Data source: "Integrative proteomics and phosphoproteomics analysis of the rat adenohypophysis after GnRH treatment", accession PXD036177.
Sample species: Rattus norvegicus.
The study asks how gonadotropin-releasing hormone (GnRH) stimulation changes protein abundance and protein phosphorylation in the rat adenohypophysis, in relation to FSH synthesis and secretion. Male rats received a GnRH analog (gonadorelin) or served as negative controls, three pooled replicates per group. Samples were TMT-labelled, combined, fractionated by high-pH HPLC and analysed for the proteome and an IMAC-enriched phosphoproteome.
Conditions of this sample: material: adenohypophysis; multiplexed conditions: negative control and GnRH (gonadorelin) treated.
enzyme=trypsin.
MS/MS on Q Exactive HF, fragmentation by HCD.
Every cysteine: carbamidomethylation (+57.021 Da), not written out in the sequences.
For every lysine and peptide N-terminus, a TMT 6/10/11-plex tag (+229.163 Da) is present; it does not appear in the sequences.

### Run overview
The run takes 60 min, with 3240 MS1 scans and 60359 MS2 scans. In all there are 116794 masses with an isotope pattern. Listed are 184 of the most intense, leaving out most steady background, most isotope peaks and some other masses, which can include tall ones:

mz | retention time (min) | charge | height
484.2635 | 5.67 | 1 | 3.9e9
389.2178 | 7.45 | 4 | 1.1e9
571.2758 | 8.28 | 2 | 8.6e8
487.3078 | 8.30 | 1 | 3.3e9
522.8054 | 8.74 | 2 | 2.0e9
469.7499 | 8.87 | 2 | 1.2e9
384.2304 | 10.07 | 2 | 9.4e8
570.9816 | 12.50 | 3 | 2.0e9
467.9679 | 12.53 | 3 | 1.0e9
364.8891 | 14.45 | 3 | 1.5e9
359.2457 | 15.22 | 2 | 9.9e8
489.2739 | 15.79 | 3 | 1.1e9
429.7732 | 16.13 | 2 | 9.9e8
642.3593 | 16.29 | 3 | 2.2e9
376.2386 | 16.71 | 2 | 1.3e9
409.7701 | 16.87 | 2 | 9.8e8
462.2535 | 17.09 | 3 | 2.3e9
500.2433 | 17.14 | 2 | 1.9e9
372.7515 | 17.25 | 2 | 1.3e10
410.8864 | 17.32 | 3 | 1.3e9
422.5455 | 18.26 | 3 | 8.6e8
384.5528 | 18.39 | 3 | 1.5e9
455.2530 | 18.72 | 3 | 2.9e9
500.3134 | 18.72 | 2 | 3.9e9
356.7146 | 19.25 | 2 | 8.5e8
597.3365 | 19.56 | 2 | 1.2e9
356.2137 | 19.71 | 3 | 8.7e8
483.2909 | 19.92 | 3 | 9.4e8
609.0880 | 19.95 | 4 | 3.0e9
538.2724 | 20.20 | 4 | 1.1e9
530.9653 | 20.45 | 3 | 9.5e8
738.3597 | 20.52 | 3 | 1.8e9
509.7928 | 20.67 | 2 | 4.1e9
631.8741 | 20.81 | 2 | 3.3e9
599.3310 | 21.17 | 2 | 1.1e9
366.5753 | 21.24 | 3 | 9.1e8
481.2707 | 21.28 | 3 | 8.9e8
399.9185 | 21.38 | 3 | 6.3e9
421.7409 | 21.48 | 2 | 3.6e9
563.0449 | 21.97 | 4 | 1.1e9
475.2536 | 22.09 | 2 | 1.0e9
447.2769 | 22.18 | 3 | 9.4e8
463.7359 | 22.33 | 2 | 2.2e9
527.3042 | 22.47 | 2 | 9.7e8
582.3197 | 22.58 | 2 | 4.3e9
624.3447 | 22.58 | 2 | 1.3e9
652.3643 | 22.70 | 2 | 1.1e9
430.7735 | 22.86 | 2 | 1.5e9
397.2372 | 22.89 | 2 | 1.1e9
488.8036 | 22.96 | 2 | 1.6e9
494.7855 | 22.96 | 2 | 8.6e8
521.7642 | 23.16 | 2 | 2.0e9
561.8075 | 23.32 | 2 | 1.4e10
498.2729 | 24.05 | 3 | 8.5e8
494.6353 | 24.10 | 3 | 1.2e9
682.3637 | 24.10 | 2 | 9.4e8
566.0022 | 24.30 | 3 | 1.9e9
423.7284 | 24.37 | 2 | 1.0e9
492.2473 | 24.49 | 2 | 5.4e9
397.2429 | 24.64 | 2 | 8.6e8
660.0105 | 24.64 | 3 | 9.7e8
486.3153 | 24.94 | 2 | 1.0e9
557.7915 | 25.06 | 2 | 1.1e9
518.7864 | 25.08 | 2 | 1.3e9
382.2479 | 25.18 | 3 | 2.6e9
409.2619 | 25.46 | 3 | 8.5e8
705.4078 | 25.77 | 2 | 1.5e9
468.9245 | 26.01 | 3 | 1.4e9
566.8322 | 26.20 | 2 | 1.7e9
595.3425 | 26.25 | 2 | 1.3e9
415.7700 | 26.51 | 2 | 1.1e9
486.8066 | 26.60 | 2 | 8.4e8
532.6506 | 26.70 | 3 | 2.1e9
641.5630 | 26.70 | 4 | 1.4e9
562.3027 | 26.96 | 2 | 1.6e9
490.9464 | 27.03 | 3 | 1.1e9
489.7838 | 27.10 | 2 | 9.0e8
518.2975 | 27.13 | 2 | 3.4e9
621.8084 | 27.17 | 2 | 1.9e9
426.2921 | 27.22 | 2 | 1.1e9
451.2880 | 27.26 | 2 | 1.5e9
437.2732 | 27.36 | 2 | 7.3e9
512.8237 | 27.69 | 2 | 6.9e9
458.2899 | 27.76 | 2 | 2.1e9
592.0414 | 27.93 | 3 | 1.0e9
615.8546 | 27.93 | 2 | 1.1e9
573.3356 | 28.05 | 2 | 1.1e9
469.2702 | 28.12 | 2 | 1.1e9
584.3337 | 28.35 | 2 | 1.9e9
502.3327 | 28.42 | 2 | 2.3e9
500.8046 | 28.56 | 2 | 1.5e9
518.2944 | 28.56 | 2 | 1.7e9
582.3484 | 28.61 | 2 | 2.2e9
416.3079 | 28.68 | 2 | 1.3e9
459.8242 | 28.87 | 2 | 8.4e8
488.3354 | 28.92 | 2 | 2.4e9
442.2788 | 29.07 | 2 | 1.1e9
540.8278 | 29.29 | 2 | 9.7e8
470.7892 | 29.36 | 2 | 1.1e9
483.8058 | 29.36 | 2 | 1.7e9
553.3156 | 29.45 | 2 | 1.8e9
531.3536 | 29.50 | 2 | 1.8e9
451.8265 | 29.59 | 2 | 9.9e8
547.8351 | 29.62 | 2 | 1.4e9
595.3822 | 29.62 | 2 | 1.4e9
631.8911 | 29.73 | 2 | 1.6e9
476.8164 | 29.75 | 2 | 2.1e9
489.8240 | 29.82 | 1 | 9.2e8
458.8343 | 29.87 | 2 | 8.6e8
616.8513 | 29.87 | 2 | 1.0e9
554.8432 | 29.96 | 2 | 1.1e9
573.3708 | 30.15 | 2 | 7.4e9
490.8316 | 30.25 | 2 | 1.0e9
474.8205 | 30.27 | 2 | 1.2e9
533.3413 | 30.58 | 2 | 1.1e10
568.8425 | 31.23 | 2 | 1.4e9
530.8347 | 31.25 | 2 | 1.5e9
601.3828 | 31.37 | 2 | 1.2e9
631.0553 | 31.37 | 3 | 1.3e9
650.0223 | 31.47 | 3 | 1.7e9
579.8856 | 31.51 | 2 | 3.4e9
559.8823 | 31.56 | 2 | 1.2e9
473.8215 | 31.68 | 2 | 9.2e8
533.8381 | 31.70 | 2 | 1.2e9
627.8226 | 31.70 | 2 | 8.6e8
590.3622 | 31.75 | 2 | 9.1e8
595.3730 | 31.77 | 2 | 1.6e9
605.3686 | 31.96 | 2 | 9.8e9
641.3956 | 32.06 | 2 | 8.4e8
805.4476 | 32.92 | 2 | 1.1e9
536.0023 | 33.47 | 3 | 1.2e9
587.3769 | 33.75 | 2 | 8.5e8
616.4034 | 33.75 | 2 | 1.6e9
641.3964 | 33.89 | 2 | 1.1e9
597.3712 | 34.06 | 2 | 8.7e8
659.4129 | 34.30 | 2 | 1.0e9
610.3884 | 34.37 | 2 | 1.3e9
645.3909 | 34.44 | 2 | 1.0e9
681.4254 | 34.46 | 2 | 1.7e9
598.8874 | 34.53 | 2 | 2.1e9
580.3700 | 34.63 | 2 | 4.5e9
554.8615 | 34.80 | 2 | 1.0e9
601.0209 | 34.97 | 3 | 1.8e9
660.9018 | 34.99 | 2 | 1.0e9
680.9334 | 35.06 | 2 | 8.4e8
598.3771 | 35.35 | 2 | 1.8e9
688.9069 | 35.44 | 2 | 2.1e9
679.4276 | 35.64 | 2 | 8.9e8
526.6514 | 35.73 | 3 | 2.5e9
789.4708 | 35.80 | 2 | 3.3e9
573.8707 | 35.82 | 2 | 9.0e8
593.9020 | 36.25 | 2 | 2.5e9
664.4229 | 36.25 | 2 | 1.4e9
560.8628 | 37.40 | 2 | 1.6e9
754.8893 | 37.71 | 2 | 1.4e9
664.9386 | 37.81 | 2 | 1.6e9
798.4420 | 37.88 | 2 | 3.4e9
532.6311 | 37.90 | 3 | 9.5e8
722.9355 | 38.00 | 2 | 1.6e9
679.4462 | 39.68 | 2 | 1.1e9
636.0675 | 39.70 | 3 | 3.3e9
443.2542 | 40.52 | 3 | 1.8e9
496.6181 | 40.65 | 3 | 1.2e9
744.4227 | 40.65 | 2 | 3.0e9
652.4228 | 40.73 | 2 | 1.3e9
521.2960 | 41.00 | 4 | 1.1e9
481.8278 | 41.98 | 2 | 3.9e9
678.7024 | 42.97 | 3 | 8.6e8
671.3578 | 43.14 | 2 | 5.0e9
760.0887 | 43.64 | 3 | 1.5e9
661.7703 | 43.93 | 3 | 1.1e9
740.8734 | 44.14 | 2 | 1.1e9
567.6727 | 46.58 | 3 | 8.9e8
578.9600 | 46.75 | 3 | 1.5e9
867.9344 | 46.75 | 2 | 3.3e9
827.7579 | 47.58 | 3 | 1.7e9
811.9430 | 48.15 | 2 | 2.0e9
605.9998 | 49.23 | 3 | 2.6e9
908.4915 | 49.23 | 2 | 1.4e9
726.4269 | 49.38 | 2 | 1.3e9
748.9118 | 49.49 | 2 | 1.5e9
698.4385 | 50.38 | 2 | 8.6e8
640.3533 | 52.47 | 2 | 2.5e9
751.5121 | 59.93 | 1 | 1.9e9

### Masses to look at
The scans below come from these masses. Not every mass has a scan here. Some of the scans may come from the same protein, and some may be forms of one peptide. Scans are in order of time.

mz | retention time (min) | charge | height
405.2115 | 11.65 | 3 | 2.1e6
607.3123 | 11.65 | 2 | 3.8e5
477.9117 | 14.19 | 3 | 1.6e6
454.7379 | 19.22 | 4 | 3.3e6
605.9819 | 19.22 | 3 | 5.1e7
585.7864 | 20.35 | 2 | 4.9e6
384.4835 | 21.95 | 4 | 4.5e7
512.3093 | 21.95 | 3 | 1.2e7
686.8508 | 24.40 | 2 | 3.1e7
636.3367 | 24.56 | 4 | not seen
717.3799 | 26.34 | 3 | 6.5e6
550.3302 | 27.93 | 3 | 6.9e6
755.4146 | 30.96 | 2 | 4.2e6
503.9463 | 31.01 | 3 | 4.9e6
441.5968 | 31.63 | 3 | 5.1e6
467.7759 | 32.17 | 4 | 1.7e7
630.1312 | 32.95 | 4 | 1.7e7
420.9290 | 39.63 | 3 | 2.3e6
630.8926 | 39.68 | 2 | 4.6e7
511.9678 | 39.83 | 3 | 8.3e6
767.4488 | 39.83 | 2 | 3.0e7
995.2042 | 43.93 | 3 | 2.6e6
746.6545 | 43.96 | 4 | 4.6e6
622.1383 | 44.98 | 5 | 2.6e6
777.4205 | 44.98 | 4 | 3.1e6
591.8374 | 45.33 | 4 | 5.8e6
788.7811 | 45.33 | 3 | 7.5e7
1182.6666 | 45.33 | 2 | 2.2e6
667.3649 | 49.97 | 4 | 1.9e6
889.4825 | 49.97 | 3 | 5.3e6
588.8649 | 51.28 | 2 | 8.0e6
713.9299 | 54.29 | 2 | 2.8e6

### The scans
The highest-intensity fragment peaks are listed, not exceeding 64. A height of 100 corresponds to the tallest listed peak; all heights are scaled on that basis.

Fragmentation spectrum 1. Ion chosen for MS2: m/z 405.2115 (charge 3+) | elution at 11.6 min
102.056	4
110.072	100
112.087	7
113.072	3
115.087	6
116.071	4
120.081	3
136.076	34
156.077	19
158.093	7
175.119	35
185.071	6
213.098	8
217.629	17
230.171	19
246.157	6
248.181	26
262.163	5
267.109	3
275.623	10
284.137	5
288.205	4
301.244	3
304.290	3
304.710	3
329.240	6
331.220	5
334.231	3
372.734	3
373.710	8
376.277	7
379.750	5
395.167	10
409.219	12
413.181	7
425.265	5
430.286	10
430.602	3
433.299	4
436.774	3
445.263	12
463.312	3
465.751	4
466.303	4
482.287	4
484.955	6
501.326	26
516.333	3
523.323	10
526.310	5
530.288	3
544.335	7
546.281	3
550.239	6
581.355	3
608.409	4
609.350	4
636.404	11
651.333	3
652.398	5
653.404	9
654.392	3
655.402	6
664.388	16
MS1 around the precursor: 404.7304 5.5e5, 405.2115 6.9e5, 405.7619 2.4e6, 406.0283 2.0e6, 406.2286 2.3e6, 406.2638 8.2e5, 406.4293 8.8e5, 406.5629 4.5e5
Annotation: [(156.08, "y1 +H"), (213.10, "y2 +G"), (284.14, "y3 +A"), (413.18, "y4 +E"), (550.24, "y5 +H"), (275.62, "y5^2"), (331.22, "b1 +T"), (430.29, "b2 +V"), (501.33, "b3 +A"), (664.39, "b4 +Y"), (465.75, "b6^2 +HE"), (395.17, "y4-H2O"), (267.11, "internal HE"), (102.06, "imm. E"), (110.07, "imm. H"), (136.08, "imm. Y"), (230.17, "whole tag")]
Putative IDs: {"TVAYHEAGH": "confident, 99%"}

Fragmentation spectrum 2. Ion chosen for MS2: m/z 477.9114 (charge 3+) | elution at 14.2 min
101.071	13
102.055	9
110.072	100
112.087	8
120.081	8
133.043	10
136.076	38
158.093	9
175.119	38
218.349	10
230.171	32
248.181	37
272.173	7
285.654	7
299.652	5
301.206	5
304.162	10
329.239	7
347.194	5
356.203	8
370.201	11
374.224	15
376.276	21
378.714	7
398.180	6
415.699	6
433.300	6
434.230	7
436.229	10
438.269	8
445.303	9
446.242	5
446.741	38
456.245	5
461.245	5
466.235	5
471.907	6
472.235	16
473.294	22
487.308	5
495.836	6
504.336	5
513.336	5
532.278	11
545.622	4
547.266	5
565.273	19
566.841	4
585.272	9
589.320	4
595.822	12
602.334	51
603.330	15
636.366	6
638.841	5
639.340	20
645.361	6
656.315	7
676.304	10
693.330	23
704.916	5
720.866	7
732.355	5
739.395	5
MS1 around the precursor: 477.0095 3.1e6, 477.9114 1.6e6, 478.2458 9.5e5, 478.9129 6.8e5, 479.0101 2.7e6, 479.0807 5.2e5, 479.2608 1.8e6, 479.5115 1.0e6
Annotation: [(175.12, "y1 +R"), (436.23, "y3 +NF"), (565.27, "y4 +E"), (693.33, "y5 +Q"), (415.70, "y6^2 +H"), (329.24, "b1 +V"), (487.31, "b3 +TG"), (602.33, "b4 +D"), (739.40, "b5 +H"), (370.20, "b5^2"), (434.23, "b6^2 +Q"), (158.09, "y1-NH3"), (547.27, "y4-H2O"), (676.30, "y5-NH3"), (471.91, "parent-H2O^3"), (472.24, "parent-NH3^3"), (101.07, "imm. Q"), (102.06, "imm. E"), (110.07, "imm. H"), (112.09, "imm. R-NH3"), (120.08, "imm. F"), (230.17, "whole tag")]
Putative IDs: {"VTGDHQENFR": "confident, 99%"}

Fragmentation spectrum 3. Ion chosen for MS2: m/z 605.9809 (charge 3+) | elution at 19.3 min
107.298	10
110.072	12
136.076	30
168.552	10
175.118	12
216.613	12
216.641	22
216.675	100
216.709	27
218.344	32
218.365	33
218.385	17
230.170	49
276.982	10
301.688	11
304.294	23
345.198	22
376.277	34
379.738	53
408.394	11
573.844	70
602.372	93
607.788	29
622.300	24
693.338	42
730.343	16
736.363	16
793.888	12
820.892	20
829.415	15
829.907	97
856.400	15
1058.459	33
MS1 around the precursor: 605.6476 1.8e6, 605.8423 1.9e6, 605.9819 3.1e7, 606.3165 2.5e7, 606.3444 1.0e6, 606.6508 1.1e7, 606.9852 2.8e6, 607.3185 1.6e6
Annotation: [(376.28, "y1 +K"), (602.37, "y3 +PE"), (301.69, "y3^2"), (379.74, "y4^2 +R"), (736.36, "y10^2"), (345.20, "b1 +D"), (622.30, "b3 +NY"), (693.34, "b4 +A"), (856.40, "b5 +Y"), (1058.46, "b7 +SD"), (607.79, "b8^2 +R"), (136.08, "imm. Y"), (230.17, "whole tag")]
Putative IDs: {"DNYAYSDRPEK": "confident, 99%"}

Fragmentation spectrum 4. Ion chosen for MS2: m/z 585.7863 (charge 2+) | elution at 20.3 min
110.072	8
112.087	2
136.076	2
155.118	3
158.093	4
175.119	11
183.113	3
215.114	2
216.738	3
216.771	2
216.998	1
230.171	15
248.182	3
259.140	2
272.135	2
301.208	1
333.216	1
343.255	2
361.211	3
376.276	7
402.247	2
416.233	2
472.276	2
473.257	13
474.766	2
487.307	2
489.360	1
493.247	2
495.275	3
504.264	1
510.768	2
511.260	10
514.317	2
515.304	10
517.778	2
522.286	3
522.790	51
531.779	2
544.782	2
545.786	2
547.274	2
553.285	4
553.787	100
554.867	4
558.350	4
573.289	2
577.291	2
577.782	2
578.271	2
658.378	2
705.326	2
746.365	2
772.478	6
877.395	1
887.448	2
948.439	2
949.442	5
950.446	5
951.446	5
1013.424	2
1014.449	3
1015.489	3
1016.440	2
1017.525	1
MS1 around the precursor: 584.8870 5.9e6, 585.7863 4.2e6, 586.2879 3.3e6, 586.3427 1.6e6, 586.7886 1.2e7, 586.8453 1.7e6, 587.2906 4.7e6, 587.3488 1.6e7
Annotation: [(175.12, "y1 +R"), (402.25, "y4 +LGG"), (361.21, "b1 +M"), (158.09, "y1-NH3"), (215.11, "y2-NH3"), (272.14, "y3-NH3"), (746.37, "y7-CH4SO"), (705.33, "b4-CH4SO"), (333.22, "a1"), (493.25, "a2"), (553.79, "parent-CH4SO^2"), (112.09, "imm. R-NH3"), (230.17, "whole tag")]
Putative IDs: {"MCM(ox)TLGGR": "fairly confident, 85%"}

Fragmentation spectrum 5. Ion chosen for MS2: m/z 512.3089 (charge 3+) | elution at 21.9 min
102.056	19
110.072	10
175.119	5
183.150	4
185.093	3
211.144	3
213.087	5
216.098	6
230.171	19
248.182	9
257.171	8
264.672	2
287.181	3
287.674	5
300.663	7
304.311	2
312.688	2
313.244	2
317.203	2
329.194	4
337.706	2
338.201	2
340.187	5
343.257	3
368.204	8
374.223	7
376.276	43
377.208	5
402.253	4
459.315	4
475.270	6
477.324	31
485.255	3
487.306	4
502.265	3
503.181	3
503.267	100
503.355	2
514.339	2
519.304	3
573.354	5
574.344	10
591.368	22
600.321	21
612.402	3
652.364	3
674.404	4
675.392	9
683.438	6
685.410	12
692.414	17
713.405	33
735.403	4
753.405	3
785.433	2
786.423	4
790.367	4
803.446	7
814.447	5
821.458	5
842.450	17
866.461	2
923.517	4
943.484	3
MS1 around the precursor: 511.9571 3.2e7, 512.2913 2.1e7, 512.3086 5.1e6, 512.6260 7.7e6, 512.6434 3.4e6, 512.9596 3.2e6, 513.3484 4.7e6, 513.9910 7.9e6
Annotation: [(376.28, "y1 +K"), (257.17, "y2^2 +H"), (612.40, "y3 +V"), (683.44, "y4 +A"), (652.36, "b4"), (753.41, "b5 +T"), (377.21, "b5^2"), (923.52, "b7 +VA"), (735.40, "b5-H2O"), (368.20, "b5-H2O^2"), (110.07, "imm. H"), (230.17, "whole tag")]
Putative IDs: {"HDGITVAVHK": "confident, 99%"}
Further peaks fit a co-eluting peptide: SGEPLETNTK (3+), giving b2 374.22, y2 477.32, b3 503.27, y3 591.37, b4 600.32, y4 692.41, b5 713.41, y5 821.46, b6 842.45

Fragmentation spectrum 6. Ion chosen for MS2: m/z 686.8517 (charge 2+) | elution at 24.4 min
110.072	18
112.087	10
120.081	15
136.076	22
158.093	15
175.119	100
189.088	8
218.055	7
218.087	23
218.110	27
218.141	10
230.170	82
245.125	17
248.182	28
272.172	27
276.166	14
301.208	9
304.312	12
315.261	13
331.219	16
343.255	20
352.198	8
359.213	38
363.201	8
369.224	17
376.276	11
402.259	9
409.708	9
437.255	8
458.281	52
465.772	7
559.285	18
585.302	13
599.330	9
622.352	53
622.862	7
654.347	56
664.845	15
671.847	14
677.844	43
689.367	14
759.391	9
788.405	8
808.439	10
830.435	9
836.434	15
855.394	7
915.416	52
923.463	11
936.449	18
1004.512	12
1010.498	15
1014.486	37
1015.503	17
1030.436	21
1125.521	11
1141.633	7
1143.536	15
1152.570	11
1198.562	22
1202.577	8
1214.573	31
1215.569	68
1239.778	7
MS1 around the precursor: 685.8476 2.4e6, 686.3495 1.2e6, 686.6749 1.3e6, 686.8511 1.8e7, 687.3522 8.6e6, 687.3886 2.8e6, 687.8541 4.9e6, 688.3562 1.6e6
Annotation: [(175.12, "y1 +R"), (363.20, "y3 +TS"), (915.42, "y9"), (1030.44, "y10 +D"), (343.26, "b1 +L"), (458.28, "b2 +D"), (689.37, "b5 +SGS"), (836.43, "b6 +F"), (923.46, "b7 +S"), (1010.50, "b8 +S"), (1198.56, "b10 +TS"), (158.09, "y1-NH3"), (245.13, "y2-NH3"), (315.26, "a1"), (808.44, "a6"), (677.84, "parent-H2O^2"), (112.09, "imm. R-NH3"), (120.08, "imm. F"), (230.17, "whole tag")]
Putative IDs: {"LDSGSFSSTSR": "confident, 99%"}

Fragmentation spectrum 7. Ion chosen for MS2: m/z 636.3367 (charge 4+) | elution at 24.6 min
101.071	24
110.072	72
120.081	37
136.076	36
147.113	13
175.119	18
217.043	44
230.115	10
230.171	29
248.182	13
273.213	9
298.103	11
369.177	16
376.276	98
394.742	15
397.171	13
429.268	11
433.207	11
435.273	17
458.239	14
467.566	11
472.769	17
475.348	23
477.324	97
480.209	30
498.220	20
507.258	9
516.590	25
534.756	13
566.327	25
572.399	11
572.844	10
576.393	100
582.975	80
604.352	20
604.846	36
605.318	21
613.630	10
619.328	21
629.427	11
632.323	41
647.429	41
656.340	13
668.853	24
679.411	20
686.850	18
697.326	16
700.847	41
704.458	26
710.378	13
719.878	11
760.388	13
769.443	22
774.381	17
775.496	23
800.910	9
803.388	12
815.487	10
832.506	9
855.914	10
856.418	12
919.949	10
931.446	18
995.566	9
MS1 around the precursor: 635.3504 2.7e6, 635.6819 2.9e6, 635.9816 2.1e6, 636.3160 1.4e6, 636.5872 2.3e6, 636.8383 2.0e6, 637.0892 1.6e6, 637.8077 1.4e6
Annotation: [(376.28, "y1 +K"), (477.32, "y2 +T"), (576.39, "y3 +V"), (704.46, "y4 +Q"), (832.51, "y5 +Q"), (995.57, "y6 +Y"), (769.44, "b6"), (632.32, "b10^2"), (700.85, "b11^2 +H"), (467.57, "b11^3"), (774.38, "b12^2 +F"), (516.59, "b12^3"), (855.91, "b13^2 +Y"), (919.95, "b14^2 +Q"), (613.63, "b14^3"), (815.49, "y5-NH3"), (101.07, "imm. Q"), (110.07, "imm. H"), (120.08, "imm. F"), (136.08, "imm. Y"), (230.17, "whole tag"), (856.42, "b13^2 M+1")]
Putative IDs: {"QSGPGLHNQDHFYQQVTK": "confident, 99%"}

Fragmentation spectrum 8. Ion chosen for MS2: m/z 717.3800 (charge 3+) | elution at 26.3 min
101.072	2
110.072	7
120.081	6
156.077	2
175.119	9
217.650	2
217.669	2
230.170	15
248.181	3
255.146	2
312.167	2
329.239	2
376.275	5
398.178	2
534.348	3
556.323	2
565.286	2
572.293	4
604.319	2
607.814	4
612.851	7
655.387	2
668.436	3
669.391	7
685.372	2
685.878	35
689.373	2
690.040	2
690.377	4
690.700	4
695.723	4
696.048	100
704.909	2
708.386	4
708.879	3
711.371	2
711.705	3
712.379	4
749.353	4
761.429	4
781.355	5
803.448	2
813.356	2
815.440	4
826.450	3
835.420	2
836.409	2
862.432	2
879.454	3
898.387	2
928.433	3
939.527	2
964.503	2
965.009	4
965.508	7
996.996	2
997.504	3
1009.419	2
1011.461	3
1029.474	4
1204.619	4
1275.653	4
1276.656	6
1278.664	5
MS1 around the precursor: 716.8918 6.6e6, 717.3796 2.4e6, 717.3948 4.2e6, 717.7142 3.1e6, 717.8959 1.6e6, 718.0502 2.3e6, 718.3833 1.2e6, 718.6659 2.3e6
Annotation: [(175.12, "y1 +R"), (813.36, "y6"), (329.24, "b1 +V"), (612.85, "b9^2"), (669.39, "b10^2 +L"), (761.43, "b12^2 +PS"), (398.18, "y6-H2O^2"), (668.44, "b4-NH3"), (711.37, "parent-H2O^3"), (711.71, "parent-NH3^3"), (101.07, "imm. Q"), (230.17, "whole tag")]
Putative IDs: {"VLSRPNAQELPSM(diox)YQR": "tentative, 40%"}

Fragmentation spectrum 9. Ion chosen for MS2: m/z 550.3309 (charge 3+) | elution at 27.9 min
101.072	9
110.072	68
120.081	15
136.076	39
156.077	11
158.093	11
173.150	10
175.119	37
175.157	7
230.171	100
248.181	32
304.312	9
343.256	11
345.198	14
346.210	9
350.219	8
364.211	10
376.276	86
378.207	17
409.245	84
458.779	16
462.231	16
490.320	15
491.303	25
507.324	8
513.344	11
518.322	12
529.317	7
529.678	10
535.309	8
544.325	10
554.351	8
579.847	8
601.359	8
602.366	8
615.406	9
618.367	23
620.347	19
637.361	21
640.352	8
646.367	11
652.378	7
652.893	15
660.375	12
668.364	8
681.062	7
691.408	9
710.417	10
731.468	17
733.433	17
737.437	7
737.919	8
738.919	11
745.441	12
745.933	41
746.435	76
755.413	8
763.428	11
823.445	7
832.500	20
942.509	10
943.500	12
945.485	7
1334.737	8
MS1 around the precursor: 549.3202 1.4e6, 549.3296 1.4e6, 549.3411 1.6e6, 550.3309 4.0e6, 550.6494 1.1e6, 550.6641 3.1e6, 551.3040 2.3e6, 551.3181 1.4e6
Annotation: [(376.28, "y1 +K"), (491.30, "y2 +D"), (620.35, "y3 +E"), (733.43, "y4 +L"), (832.50, "y5 +V"), (652.89, "y7^2 +KD"), (345.20, "b1 +D"), (409.25, "b3^2 +KD"), (458.78, "b4^2 +V"), (579.85, "b6^2 +LE"), (637.36, "b7^2 +D"), (544.33, "parent-H2O^3"), (230.17, "whole tag")]
Putative IDs: {"DKDVLEDK": "confident, 99%"}

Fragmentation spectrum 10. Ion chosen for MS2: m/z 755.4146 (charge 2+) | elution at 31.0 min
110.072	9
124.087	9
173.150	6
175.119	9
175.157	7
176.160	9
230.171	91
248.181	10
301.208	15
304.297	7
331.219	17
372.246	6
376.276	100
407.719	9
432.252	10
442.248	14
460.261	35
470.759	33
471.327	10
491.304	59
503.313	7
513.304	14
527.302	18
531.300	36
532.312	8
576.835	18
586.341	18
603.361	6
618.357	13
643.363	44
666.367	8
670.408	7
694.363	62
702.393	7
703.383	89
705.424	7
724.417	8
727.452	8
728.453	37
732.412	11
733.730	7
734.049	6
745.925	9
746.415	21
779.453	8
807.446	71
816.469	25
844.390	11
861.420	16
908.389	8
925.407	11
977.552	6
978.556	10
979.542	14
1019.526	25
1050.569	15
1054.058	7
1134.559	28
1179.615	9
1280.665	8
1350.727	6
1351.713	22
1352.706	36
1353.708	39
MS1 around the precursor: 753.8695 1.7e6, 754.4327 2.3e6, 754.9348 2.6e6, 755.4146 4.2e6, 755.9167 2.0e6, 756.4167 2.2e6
Annotation: [(376.28, "y1 +K"), (491.30, "y2 +D"), (703.38, "y4 +PD"), (816.47, "y5 +L"), (1050.57, "y7 +AY"), (1179.62, "y8 +E"), (331.22, "b1 +T"), (460.26, "b2 +E"), (531.30, "b3 +A"), (694.36, "b4 +Y"), (807.45, "b5 +L"), (1019.53, "b7 +PD"), (1134.56, "b8 +D"), (442.25, "b2-H2O"), (666.37, "a4"), (779.45, "a5"), (746.42, "parent-H2O^2"), (230.17, "whole tag")]
Putative IDs: {"TEAYLPDDK": "confident, 99%"}

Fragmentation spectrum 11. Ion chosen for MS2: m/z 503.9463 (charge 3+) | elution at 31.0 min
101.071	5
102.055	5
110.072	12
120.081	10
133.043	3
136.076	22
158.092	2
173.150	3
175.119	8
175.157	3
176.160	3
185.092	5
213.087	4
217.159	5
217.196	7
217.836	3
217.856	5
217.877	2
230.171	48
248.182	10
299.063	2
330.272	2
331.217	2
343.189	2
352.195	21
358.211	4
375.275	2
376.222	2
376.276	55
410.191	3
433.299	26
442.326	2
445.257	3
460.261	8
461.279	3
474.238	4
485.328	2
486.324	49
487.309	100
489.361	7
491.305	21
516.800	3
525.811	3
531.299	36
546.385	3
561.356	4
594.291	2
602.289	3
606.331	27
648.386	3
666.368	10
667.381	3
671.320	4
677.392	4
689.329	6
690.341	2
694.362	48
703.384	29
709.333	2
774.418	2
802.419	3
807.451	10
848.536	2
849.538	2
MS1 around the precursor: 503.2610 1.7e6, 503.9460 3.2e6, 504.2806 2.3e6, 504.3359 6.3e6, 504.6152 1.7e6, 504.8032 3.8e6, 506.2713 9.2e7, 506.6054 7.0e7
The same neutral mass as scan 10, in a different charge state and at about the same time. Shared peaks include that scan's b1, b2, b3, b4, b5, y1, y2 and y4.
Annotation: [(376.28, "y1 +K"), (491.31, "y2 +D"), (606.33, "y3 +D"), (703.38, "y4 +P"), (352.20, "y4^2"), (331.22, "b1 +T"), (460.26, "b2 +E"), (531.30, "b3 +A"), (694.36, "b4 +Y"), (807.45, "b5 +L"), (343.19, "y4-H2O^2"), (666.37, "a4"), (185.09, "internal PD-CO"), (213.09, "internal PD"), (102.06, "imm. E"), (136.08, "imm. Y"), (230.17, "whole tag")]
Putative IDs: {"TEAYLPDDK": "confident, 99%"}

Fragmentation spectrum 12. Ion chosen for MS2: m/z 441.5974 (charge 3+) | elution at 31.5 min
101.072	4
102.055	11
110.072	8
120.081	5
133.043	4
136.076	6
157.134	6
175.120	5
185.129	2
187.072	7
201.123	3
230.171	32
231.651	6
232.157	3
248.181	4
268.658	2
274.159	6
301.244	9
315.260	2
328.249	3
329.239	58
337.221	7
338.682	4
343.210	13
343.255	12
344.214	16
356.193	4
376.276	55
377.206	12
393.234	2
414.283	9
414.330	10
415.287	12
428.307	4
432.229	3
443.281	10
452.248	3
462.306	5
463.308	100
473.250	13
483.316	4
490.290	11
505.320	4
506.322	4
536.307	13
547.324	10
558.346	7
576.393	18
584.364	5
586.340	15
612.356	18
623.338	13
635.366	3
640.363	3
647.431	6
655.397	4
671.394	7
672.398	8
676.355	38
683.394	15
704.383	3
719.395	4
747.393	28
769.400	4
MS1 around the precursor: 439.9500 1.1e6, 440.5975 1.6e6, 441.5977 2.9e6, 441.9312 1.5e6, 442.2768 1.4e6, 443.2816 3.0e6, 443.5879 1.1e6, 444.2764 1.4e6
Annotation: [(376.28, "y1 +K"), (463.31, "y2 +S"), (232.16, "y2^2"), (576.39, "y3 +L"), (647.43, "y4 +A"), (377.21, "b1 +M(ox)"), (490.29, "b2 +L"), (676.36, "b4 +GE"), (747.39, "b5 +A"), (483.32, "b3-CH4SO"), (612.36, "b4-CH4SO"), (683.39, "b5-CH4SO"), (719.40, "a5"), (102.06, "imm. E"), (230.17, "whole tag")]
Putative IDs: {"M(ox)LGEALSK": "confident, 99%"}

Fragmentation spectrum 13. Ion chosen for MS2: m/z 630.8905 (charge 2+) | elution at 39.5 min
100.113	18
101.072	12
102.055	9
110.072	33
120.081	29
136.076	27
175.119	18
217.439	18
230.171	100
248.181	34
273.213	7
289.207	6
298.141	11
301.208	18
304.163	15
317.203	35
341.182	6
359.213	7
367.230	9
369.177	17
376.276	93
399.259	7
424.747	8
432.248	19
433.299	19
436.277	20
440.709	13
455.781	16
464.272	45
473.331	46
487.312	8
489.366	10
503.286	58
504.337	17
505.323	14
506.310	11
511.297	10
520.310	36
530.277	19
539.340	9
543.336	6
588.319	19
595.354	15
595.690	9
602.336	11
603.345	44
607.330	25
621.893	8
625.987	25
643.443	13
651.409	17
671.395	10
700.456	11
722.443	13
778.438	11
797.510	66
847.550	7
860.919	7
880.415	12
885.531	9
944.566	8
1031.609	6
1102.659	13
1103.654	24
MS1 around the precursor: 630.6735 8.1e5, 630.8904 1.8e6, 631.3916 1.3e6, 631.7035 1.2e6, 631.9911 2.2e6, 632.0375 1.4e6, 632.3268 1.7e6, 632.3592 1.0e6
Annotation: [(376.28, "y1 +K"), (433.30, "y2 +G"), (643.44, "y4 +PL"), (700.46, "y5 +G"), (797.51, "y6 +P"), (399.26, "y6^2"), (317.20, "b1 +S"), (464.27, "b2 +F"), (289.21, "a1"), (436.28, "a2"), (621.89, "parent-H2O^2"), (120.08, "imm. F"), (230.17, "whole tag")]
Putative IDs: {"SFPGPLGK": "confident, 99%"}

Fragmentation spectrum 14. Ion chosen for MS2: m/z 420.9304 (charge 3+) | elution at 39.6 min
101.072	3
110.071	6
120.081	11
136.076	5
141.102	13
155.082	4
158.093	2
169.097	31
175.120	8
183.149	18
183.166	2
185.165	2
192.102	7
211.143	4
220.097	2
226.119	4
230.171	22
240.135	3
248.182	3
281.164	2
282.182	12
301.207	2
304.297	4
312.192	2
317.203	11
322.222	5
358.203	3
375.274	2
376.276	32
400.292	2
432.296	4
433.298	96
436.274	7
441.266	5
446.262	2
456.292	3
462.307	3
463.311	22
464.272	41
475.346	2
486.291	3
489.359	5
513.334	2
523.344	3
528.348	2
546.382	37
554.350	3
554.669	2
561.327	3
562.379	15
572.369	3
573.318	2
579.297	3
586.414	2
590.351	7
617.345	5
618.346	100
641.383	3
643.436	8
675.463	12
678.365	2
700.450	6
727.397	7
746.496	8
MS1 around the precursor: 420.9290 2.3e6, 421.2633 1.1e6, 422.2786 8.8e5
The same neutral mass as scan 13, at another charge and at about the same time. Shared peaks include that scan's b1, b2, y1, y2 and y4.
Annotation: [(376.28, "y1 +K"), (433.30, "y2 +G"), (546.38, "y3 +L"), (643.44, "y4 +P"), (322.22, "y4^2"), (317.20, "b1 +S"), (464.27, "b2 +F"), (561.33, "b3 +P"), (618.35, "b4 +G"), (446.26, "b2-H2O"), (436.27, "a2"), (590.35, "a4"), (155.08, "internal PG"), (183.15, "internal PL-CO"), (211.14, "internal PL"), (120.08, "imm. F"), (230.17, "whole tag")]
Putative IDs: {"SFPGPLGK": "confident, 99%"}

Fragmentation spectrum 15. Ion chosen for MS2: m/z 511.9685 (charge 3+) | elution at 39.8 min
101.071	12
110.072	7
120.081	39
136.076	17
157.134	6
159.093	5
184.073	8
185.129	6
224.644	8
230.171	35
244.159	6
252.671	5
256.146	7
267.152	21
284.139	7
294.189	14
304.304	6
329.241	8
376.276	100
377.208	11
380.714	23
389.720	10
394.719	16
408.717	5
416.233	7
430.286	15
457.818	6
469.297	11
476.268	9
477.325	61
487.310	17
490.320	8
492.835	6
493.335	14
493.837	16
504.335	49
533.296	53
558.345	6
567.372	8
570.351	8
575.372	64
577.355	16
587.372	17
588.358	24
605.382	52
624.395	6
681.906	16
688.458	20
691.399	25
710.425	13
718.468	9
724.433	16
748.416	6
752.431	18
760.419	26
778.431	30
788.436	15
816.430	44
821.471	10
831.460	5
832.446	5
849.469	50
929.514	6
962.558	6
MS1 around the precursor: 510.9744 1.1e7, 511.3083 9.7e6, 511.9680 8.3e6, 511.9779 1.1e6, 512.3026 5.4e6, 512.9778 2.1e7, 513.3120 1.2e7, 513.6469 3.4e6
Annotation: [(376.28, "y1 +K"), (477.33, "y2 +T"), (605.38, "y3 +Q"), (718.47, "y4 +I"), (377.21, "b1 +M(ox)"), (533.30, "b3 +VG"), (816.43, "b5 +PW"), (929.51, "b6 +I"), (587.37, "y3-H2O"), (588.36, "y3-NH3"), (294.19, "y3-H2O^2"), (570.35, "y8-H2O^2"), (469.30, "b3-CH4SO"), (752.43, "b5-CH4SO"), (788.44, "a5"), (101.07, "imm. Q"), (159.09, "imm. W"), (230.17, "whole tag")]
Putative IDs: {"M(ox)VGPWIQTK": "confident, 99%"}

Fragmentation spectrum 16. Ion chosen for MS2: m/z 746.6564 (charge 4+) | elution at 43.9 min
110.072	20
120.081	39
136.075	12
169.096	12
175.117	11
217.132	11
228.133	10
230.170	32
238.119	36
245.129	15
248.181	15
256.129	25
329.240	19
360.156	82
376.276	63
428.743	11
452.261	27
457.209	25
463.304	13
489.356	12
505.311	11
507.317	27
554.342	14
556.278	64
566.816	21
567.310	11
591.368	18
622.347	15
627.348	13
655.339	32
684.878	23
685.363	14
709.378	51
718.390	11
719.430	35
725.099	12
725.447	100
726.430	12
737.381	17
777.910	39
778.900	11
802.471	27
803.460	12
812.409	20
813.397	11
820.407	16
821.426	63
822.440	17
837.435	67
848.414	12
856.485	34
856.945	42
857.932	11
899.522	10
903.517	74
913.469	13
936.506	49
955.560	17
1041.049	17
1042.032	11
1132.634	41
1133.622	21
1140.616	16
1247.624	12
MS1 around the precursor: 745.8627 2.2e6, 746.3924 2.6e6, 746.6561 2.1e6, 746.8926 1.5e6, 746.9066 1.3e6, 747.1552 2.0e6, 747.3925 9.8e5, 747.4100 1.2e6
Annotation: [(376.28, "y1 +K"), (463.30, "y2 +S"), (591.37, "y3 +Q"), (719.43, "y4 +Q"), (856.49, "y5 +H"), (428.74, "y5^2"), (955.56, "y6 +V"), (684.88, "y10^2"), (777.91, "y12^2 +GE"), (821.43, "y13^2 +S"), (856.95, "y14^2 +A"), (1041.05, "y18^2"), (329.24, "b1 +V"), (802.47, "b5"), (903.52, "b6 +T"), (238.12, "internal PAS-H2O"), (256.13, "internal PAS"), (110.07, "imm. H"), (120.08, "imm. F"), (230.17, "whole tag")]
Putative IDs: {"VPQTFTPASLASGEGNEIVHQQSK": "confident, 99%"}

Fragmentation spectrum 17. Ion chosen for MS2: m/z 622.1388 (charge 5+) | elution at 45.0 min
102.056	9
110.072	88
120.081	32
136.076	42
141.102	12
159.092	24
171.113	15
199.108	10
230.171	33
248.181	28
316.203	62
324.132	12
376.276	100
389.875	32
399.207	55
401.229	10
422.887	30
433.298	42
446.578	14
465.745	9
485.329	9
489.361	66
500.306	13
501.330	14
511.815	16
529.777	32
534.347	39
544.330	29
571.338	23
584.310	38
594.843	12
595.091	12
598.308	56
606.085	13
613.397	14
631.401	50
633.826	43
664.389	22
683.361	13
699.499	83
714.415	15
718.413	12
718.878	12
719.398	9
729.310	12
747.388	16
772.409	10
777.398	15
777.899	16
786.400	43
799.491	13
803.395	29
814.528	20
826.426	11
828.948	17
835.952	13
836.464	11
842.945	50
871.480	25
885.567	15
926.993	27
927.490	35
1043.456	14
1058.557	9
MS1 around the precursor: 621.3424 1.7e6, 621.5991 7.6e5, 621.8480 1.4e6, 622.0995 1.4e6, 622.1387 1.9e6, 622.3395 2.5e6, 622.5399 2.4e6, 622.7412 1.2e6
Against scan 1, the neutral mass is about 1893.04 Da heavier. The peaks in common include scan 1's b3, b4 and b6^2.
Annotation: [(376.28, "y1 +K"), (489.36, "y2 +L"), (699.50, "y4 +PL"), (814.53, "y5 +D"), (885.57, "y6 +A"), (511.82, "y7^2 +H"), (714.42, "y10^2 +YLE"), (835.95, "y12^2 +GW"), (871.48, "y13^2 +A"), (501.33, "b3 +TVA"), (664.39, "b4 +Y"), (401.23, "b5^2 +H"), (465.75, "b6^2 +E"), (1058.56, "b8 +AG"), (529.78, "b8^2"), (598.31, "b9^2 +H"), (399.21, "b9^3"), (633.83, "b10^2 +A"), (422.89, "b10^3"), (683.36, "b11^2 +V"), (718.88, "b12^2 +A"), (747.39, "b13^2 +G"), (803.40, "b20^3"), (171.11, "internal VA"), (324.13, "internal HAD"), (102.06, "imm. E"), (110.07, "imm. H"), (136.08, "imm. Y"), (159.09, "imm. W"), (230.17, "whole tag")]
Putative IDs: {"TVAYHEAGHAVAGWYLEHADPLLK": "confident, 99%"}

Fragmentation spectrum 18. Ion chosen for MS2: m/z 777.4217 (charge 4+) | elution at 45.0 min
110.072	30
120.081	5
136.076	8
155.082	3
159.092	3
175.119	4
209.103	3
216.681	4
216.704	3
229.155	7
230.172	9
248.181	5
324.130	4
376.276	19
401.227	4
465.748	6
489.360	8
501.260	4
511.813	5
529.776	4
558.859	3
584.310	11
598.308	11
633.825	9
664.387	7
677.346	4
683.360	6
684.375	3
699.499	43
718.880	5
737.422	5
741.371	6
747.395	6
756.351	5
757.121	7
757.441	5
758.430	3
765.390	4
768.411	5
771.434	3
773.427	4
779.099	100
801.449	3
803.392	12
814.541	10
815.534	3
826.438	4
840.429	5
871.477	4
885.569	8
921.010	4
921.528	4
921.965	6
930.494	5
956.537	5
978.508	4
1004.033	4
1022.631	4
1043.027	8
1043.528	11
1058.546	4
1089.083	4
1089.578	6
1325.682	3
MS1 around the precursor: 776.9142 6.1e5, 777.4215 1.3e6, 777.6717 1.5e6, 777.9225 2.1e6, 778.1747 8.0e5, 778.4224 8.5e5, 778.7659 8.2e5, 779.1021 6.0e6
The same neutral mass as scan 17, at another charge and at about the same time. Shared peaks include that scan's b13^2, b20^3, y1, y2, y4, y6, y7^2 and y13^2.
Annotation: [(376.28, "y1 +K"), (489.36, "y2 +L"), (699.50, "y4 +PL"), (885.57, "y6 +AD"), (1022.63, "y7 +H"), (511.81, "y7^2"), (871.48, "y13^2"), (921.01, "y14^2 +V"), (956.54, "y15^2 +A"), (1089.08, "y18^2 +AGH"), (664.39, "b4"), (801.45, "b5 +H"), (401.23, "b5^2"), (930.49, "b6 +E"), (465.75, "b6^2"), (501.26, "b7^2 +A"), (1058.55, "b8 +G"), (529.78, "b8^2"), (598.31, "b9^2 +H"), (633.83, "b10^2 +A"), (683.36, "b11^2 +V"), (718.88, "b12^2 +A"), (747.40, "b13^2 +G"), (840.43, "b14^2 +W"), (921.97, "b15^2 +Y"), (978.51, "b16^2 +L"), (1043.03, "b17^2 +E"), (741.37, "b18^3 +H"), (803.39, "b20^3 +AD"), (209.10, "internal HA"), (324.13, "internal HAD"), (110.07, "imm. H"), (136.08, "imm. Y"), (159.09, "imm. W"), (230.17, "whole tag"), (1043.53, "b17^2 M+1"), (1089.58, "y18^2 M+1")]
Putative IDs: {"TVAYHEAGHAVAGWYLEHADPLLK": "confident, 99%"}

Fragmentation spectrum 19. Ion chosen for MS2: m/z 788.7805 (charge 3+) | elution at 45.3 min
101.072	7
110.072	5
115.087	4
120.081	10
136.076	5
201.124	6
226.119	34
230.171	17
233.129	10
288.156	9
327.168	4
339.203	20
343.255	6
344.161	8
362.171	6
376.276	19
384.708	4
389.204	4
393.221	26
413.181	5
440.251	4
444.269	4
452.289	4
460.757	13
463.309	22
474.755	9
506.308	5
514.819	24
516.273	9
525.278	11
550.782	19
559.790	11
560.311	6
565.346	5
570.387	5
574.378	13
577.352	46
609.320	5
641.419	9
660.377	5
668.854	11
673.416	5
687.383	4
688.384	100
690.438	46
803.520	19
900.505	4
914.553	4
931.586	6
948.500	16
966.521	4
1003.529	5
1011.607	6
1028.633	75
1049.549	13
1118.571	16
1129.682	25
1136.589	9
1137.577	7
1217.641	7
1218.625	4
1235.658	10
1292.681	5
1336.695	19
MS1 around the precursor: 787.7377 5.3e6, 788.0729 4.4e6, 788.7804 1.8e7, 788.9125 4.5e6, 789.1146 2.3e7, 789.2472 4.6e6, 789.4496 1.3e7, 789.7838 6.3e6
Annotation: [(376.28, "y1 +K"), (463.31, "y2 +S"), (577.35, "y3 +N"), (690.44, "y4 +I"), (803.52, "y5 +I"), (931.59, "y6 +Q"), (1028.63, "y7 +P"), (514.82, "y7^2"), (1129.68, "y8 +T"), (565.35, "y8^2"), (343.26, "b1 +L"), (688.38, "b5"), (948.50, "b7 +PY"), (1049.55, "b8 +T"), (1136.59, "b9 +S"), (1235.66, "b10 +V"), (1336.70, "b11 +T"), (673.42, "y4-NH3"), (914.55, "y6-NH3"), (1011.61, "y7-NH3"), (506.31, "y7-NH3^2"), (1118.57, "b9-H2O"), (1217.64, "b10-H2O"), (1218.63, "b10-NH3"), (201.12, "internal VT"), (226.12, "internal PQ"), (288.16, "internal TSV"), (327.17, "internal TPQ"), (339.20, "internal PQI"), (344.16, "internal PYT-H2O"), (362.17, "internal PYT"), (389.20, "internal TSVT"), (440.25, "internal TPQI"), (452.29, "internal PQII"), (101.07, "imm. Q"), (136.08, "imm. Y"), (230.17, "whole tag")]
Putative IDs: {"LSGSNPYTSVTPQIINSK": "confident, 99%"}

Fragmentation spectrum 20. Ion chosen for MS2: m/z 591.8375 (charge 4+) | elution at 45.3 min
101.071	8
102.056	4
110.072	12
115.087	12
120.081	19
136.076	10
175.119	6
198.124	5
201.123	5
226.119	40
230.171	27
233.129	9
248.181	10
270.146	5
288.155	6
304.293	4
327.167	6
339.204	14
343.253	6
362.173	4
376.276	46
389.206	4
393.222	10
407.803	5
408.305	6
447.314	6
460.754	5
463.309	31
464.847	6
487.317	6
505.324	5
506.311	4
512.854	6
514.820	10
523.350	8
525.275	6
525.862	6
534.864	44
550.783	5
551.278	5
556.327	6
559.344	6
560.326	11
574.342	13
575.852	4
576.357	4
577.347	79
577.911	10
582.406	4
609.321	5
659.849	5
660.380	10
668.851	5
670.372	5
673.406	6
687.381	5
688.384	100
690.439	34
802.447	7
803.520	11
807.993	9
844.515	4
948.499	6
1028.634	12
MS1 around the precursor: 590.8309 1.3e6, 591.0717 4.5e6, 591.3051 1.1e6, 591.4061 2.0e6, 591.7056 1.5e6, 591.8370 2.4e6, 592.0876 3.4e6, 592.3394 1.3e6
Same neutral mass as scan 19, at another charge and at about the same time. Recurring here: that scan's b7, y1, y2, y3, y4, y5, y7 and y7^2.
Annotation: [(376.28, "y1 +K"), (463.31, "y2 +S"), (577.35, "y3 +N"), (690.44, "y4 +I"), (803.52, "y5 +I"), (1028.63, "y7 +PQ"), (514.82, "y7^2"), (343.25, "b1 +L"), (574.34, "b4 +SGS"), (688.38, "b5 +N"), (948.50, "b7 +PY"), (559.34, "y3-H2O"), (560.33, "y3-NH3"), (673.41, "y4-NH3"), (506.31, "y7-NH3^2"), (556.33, "b4-H2O"), (670.37, "b5-H2O"), (198.12, "internal PQ-CO"), (201.12, "internal VT"), (226.12, "internal PQ"), (270.15, "internal TSV-H2O"), (288.16, "internal TSV"), (327.17, "internal TPQ"), (339.20, "internal PQI"), (362.17, "internal PYT"), (389.21, "internal TSVT"), (101.07, "imm. Q"), (136.08, "imm. Y"), (230.17, "whole tag")]
Putative IDs: {"LSGSNPYTSVTPQIINSK": "confident, 99%"}

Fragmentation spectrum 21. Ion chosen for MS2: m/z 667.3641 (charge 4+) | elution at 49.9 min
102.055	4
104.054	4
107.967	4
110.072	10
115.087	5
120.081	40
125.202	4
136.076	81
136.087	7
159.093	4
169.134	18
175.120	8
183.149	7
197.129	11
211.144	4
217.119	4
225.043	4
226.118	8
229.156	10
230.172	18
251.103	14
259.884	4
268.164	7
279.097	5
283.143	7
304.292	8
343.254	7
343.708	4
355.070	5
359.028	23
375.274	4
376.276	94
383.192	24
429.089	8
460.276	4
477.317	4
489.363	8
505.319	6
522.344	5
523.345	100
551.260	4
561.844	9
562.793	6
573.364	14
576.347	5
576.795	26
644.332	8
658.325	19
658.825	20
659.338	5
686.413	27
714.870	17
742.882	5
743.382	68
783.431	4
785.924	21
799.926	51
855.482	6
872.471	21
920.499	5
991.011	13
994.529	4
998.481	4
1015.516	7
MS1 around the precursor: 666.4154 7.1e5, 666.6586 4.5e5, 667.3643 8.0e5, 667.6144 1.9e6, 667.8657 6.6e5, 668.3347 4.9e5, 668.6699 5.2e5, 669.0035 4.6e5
Annotation: [(376.28, "y1 +K"), (523.35, "y2 +F"), (686.41, "y3 +Y"), (343.71, "y3^2"), (872.47, "y5 +AD"), (460.28, "b2 +VM"), (573.36, "b3 +L"), (855.48, "b6 +PGQ"), (1015.52, "b7 +C"), (576.80, "b8^2 +H"), (658.33, "b9^2 +Y"), (714.87, "b10^2 +L"), (743.38, "b11^2 +G"), (799.93, "b12^2 +L"), (991.01, "b16^2"), (783.43, "y4-H2O"), (169.13, "internal PV-CO"), (183.15, "internal LP-CO"), (197.13, "internal PV"), (211.14, "internal LP"), (251.10, "internal DY-CO"), (268.16, "internal LPG"), (279.10, "internal DY"), (383.19, "internal PVAD"), (104.05, "imm. M"), (110.07, "imm. H"), (120.08, "imm. F"), (136.08, "imm. Y"), (230.17, "whole tag"), (658.83, "b9^2 M+1")]
Putative IDs: {"VMLPGQCHYLGLPVADYFK": "confident, 99%"}

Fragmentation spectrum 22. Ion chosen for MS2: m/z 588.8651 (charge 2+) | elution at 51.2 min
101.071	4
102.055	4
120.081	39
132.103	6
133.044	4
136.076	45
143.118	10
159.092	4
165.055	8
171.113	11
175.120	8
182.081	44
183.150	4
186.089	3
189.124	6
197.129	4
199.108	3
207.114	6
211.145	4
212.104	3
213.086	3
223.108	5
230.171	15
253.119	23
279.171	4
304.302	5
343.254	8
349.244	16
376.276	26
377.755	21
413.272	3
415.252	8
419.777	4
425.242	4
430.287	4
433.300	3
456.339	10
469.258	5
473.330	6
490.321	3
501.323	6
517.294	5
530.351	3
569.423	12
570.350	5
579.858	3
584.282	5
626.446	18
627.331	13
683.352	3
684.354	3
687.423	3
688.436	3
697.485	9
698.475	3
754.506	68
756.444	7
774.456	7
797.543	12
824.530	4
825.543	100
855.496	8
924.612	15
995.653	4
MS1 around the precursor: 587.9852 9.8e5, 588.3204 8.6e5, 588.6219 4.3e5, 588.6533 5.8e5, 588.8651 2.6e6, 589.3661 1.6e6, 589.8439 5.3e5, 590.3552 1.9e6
Annotation: [(182.08, "y1 +Y"), (253.12, "y2 +A"), (343.25, "b1 +L"), (456.34, "b2 +L"), (569.42, "b3 +L"), (626.45, "b4 +G"), (697.49, "b5 +A"), (754.51, "b6 +G"), (825.54, "b7 +A"), (924.61, "b8 +V"), (995.65, "b9 +A"), (797.54, "a7"), (579.86, "parent-H2O^2"), (143.12, "internal LG-CO"), (171.11, "internal LG"), (186.09, "internal GAG"), (136.08, "imm. Y"), (230.17, "whole tag")]
Putative IDs: {"LLLGAGAVAY": "confident, 99%"}

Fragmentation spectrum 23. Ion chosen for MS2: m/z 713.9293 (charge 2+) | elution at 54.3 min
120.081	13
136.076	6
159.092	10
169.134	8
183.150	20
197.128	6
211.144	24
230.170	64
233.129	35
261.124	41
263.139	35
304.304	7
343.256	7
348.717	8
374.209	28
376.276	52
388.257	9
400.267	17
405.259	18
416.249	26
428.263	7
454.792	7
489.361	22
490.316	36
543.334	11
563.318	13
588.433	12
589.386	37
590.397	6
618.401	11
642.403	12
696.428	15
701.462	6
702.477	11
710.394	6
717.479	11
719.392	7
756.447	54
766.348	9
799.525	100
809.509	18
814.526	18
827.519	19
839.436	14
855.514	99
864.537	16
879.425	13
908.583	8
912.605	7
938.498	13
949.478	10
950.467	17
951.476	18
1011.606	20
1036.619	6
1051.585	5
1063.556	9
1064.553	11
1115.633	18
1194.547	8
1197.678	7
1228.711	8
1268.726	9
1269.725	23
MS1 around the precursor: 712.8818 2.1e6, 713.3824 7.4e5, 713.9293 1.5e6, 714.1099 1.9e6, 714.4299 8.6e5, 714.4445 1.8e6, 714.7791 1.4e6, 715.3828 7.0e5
Annotation: [(376.28, "y1 +K"), (489.36, "y2 +L"), (588.43, "y3 +V"), (717.48, "y4 +E"), (864.54, "y5 +F"), (1011.61, "y6 +F"), (416.25, "b1 +W"), (563.32, "b2 +F"), (710.39, "b3 +F"), (839.44, "b4 +E"), (938.50, "b5 +V"), (1051.59, "b6 +L"), (388.26, "a1"), (120.08, "imm. F"), (159.09, "imm. W"), (230.17, "whole tag")]
Putative IDs: {"WFFEVLK": "confident, 99%"}
Further peaks fit a co-eluting peptide: IAEVGGVPYLLPLVNK (3+), giving b3 543.33, y3 589.39, b4 642.40, y4 702.48, b6 756.45, y5 799.53, b7 855.51, y6 912.61, b9 1115.63, b10 1228.71

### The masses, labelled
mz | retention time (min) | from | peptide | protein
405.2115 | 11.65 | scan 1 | TVAYHEAGH | Afg3l2
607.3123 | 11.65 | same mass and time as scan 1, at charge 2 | TVAYHEAGH | Afg3l2
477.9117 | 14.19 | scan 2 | VTGDHQENFR | Senp5l1
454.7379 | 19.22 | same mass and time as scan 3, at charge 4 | DNYAYSDRPEK | Sec16a
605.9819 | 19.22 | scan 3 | DNYAYSDRPEK | Sec16a
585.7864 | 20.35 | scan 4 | MCM(ox)TLGGR | Afg3l2
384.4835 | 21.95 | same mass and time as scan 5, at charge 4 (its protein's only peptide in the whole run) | HDGITVAVHK | Lamtor5 (rests on one peptide)
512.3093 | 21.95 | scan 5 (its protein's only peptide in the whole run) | HDGITVAVHK | Lamtor5 (rests on one peptide)
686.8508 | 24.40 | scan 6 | LDSGSFSSTSR | Sec16a
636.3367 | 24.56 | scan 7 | QSGPGLHNQDHFYQQVTK | Sec16a
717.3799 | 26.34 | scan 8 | VLSRPNAQELPSM(diox)YQR (only a guess) | Phb2, if the peptide is right
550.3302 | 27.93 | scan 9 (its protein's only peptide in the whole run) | DKDVLEDK | Brd7 (rests on one peptide)
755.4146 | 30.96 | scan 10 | TEAYLPDDK | Sec16a
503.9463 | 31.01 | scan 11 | TEAYLPDDK | Sec16a
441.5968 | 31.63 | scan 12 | M(ox)LGEALSK | Phb2
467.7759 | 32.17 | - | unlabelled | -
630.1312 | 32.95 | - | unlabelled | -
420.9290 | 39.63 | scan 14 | SFPGPLGK | Sec16a
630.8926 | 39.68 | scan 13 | SFPGPLGK | Sec16a
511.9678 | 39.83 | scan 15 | M(ox)VGPWIQTK | Actn4
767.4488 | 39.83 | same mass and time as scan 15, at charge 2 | M(ox)VGPWIQTK | Actn4
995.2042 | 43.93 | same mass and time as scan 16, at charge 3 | VPQTFTPASLASGEGNEIVHQQSK | Sec16a
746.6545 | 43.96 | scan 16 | VPQTFTPASLASGEGNEIVHQQSK | Sec16a
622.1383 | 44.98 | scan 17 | TVAYHEAGHAVAGWYLEHADPLLK | Afg3l2
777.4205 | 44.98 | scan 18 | TVAYHEAGHAVAGWYLEHADPLLK | Afg3l2
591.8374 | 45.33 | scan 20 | LSGSNPYTSVTPQIINSK | Actn4
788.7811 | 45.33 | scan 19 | LSGSNPYTSVTPQIINSK | Actn4
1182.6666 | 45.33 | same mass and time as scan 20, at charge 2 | LSGSNPYTSVTPQIINSK | Actn4
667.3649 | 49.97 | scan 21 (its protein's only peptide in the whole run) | VMLPGQCHYLGLPVADYFK | Eri3 (rests on one peptide)
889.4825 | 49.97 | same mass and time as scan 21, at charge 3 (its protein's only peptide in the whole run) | VMLPGQCHYLGLPVADYFK | Eri3 (rests on one peptide)
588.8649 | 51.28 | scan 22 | LLLGAGAVAY | Phb2
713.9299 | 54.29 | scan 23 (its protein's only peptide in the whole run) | WFFEVLK | Tlcd4 (rests on one peptide)

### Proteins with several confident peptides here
- Scans 1, 4, 17 and 18: 3 peptides of AFG3 like matrix AAA peptidase subunit 2 (Afg3l2, F1LN92). These scans cover residues 569-592 and 624-631 of its 802 residues.
- Scans 3, 6, 7, 10, 11, 13, 14 and 16: 6 peptides of Protein transport protein sec16 (Sec16a, A0A8I5ZTA3). These scans cover residues 264-287, 391-401, 1036-1053, 1306-1316, 1499-1506 and 2127-2135 of its 2366 residues.
- Scans 12 and 22: 2 peptides of Prohibitin-2 (Phb2, Q5XIH7). These scans cover residues 25-34 and 237-244 of its 299 residues. Scan 8 may belong here too.
- Scans 15, 19 and 20: 2 peptides of Alpha-actinin-4 (Actn4, Q9QXQ0). These scans cover residues 605-622 and 660-668 of its 911 residues.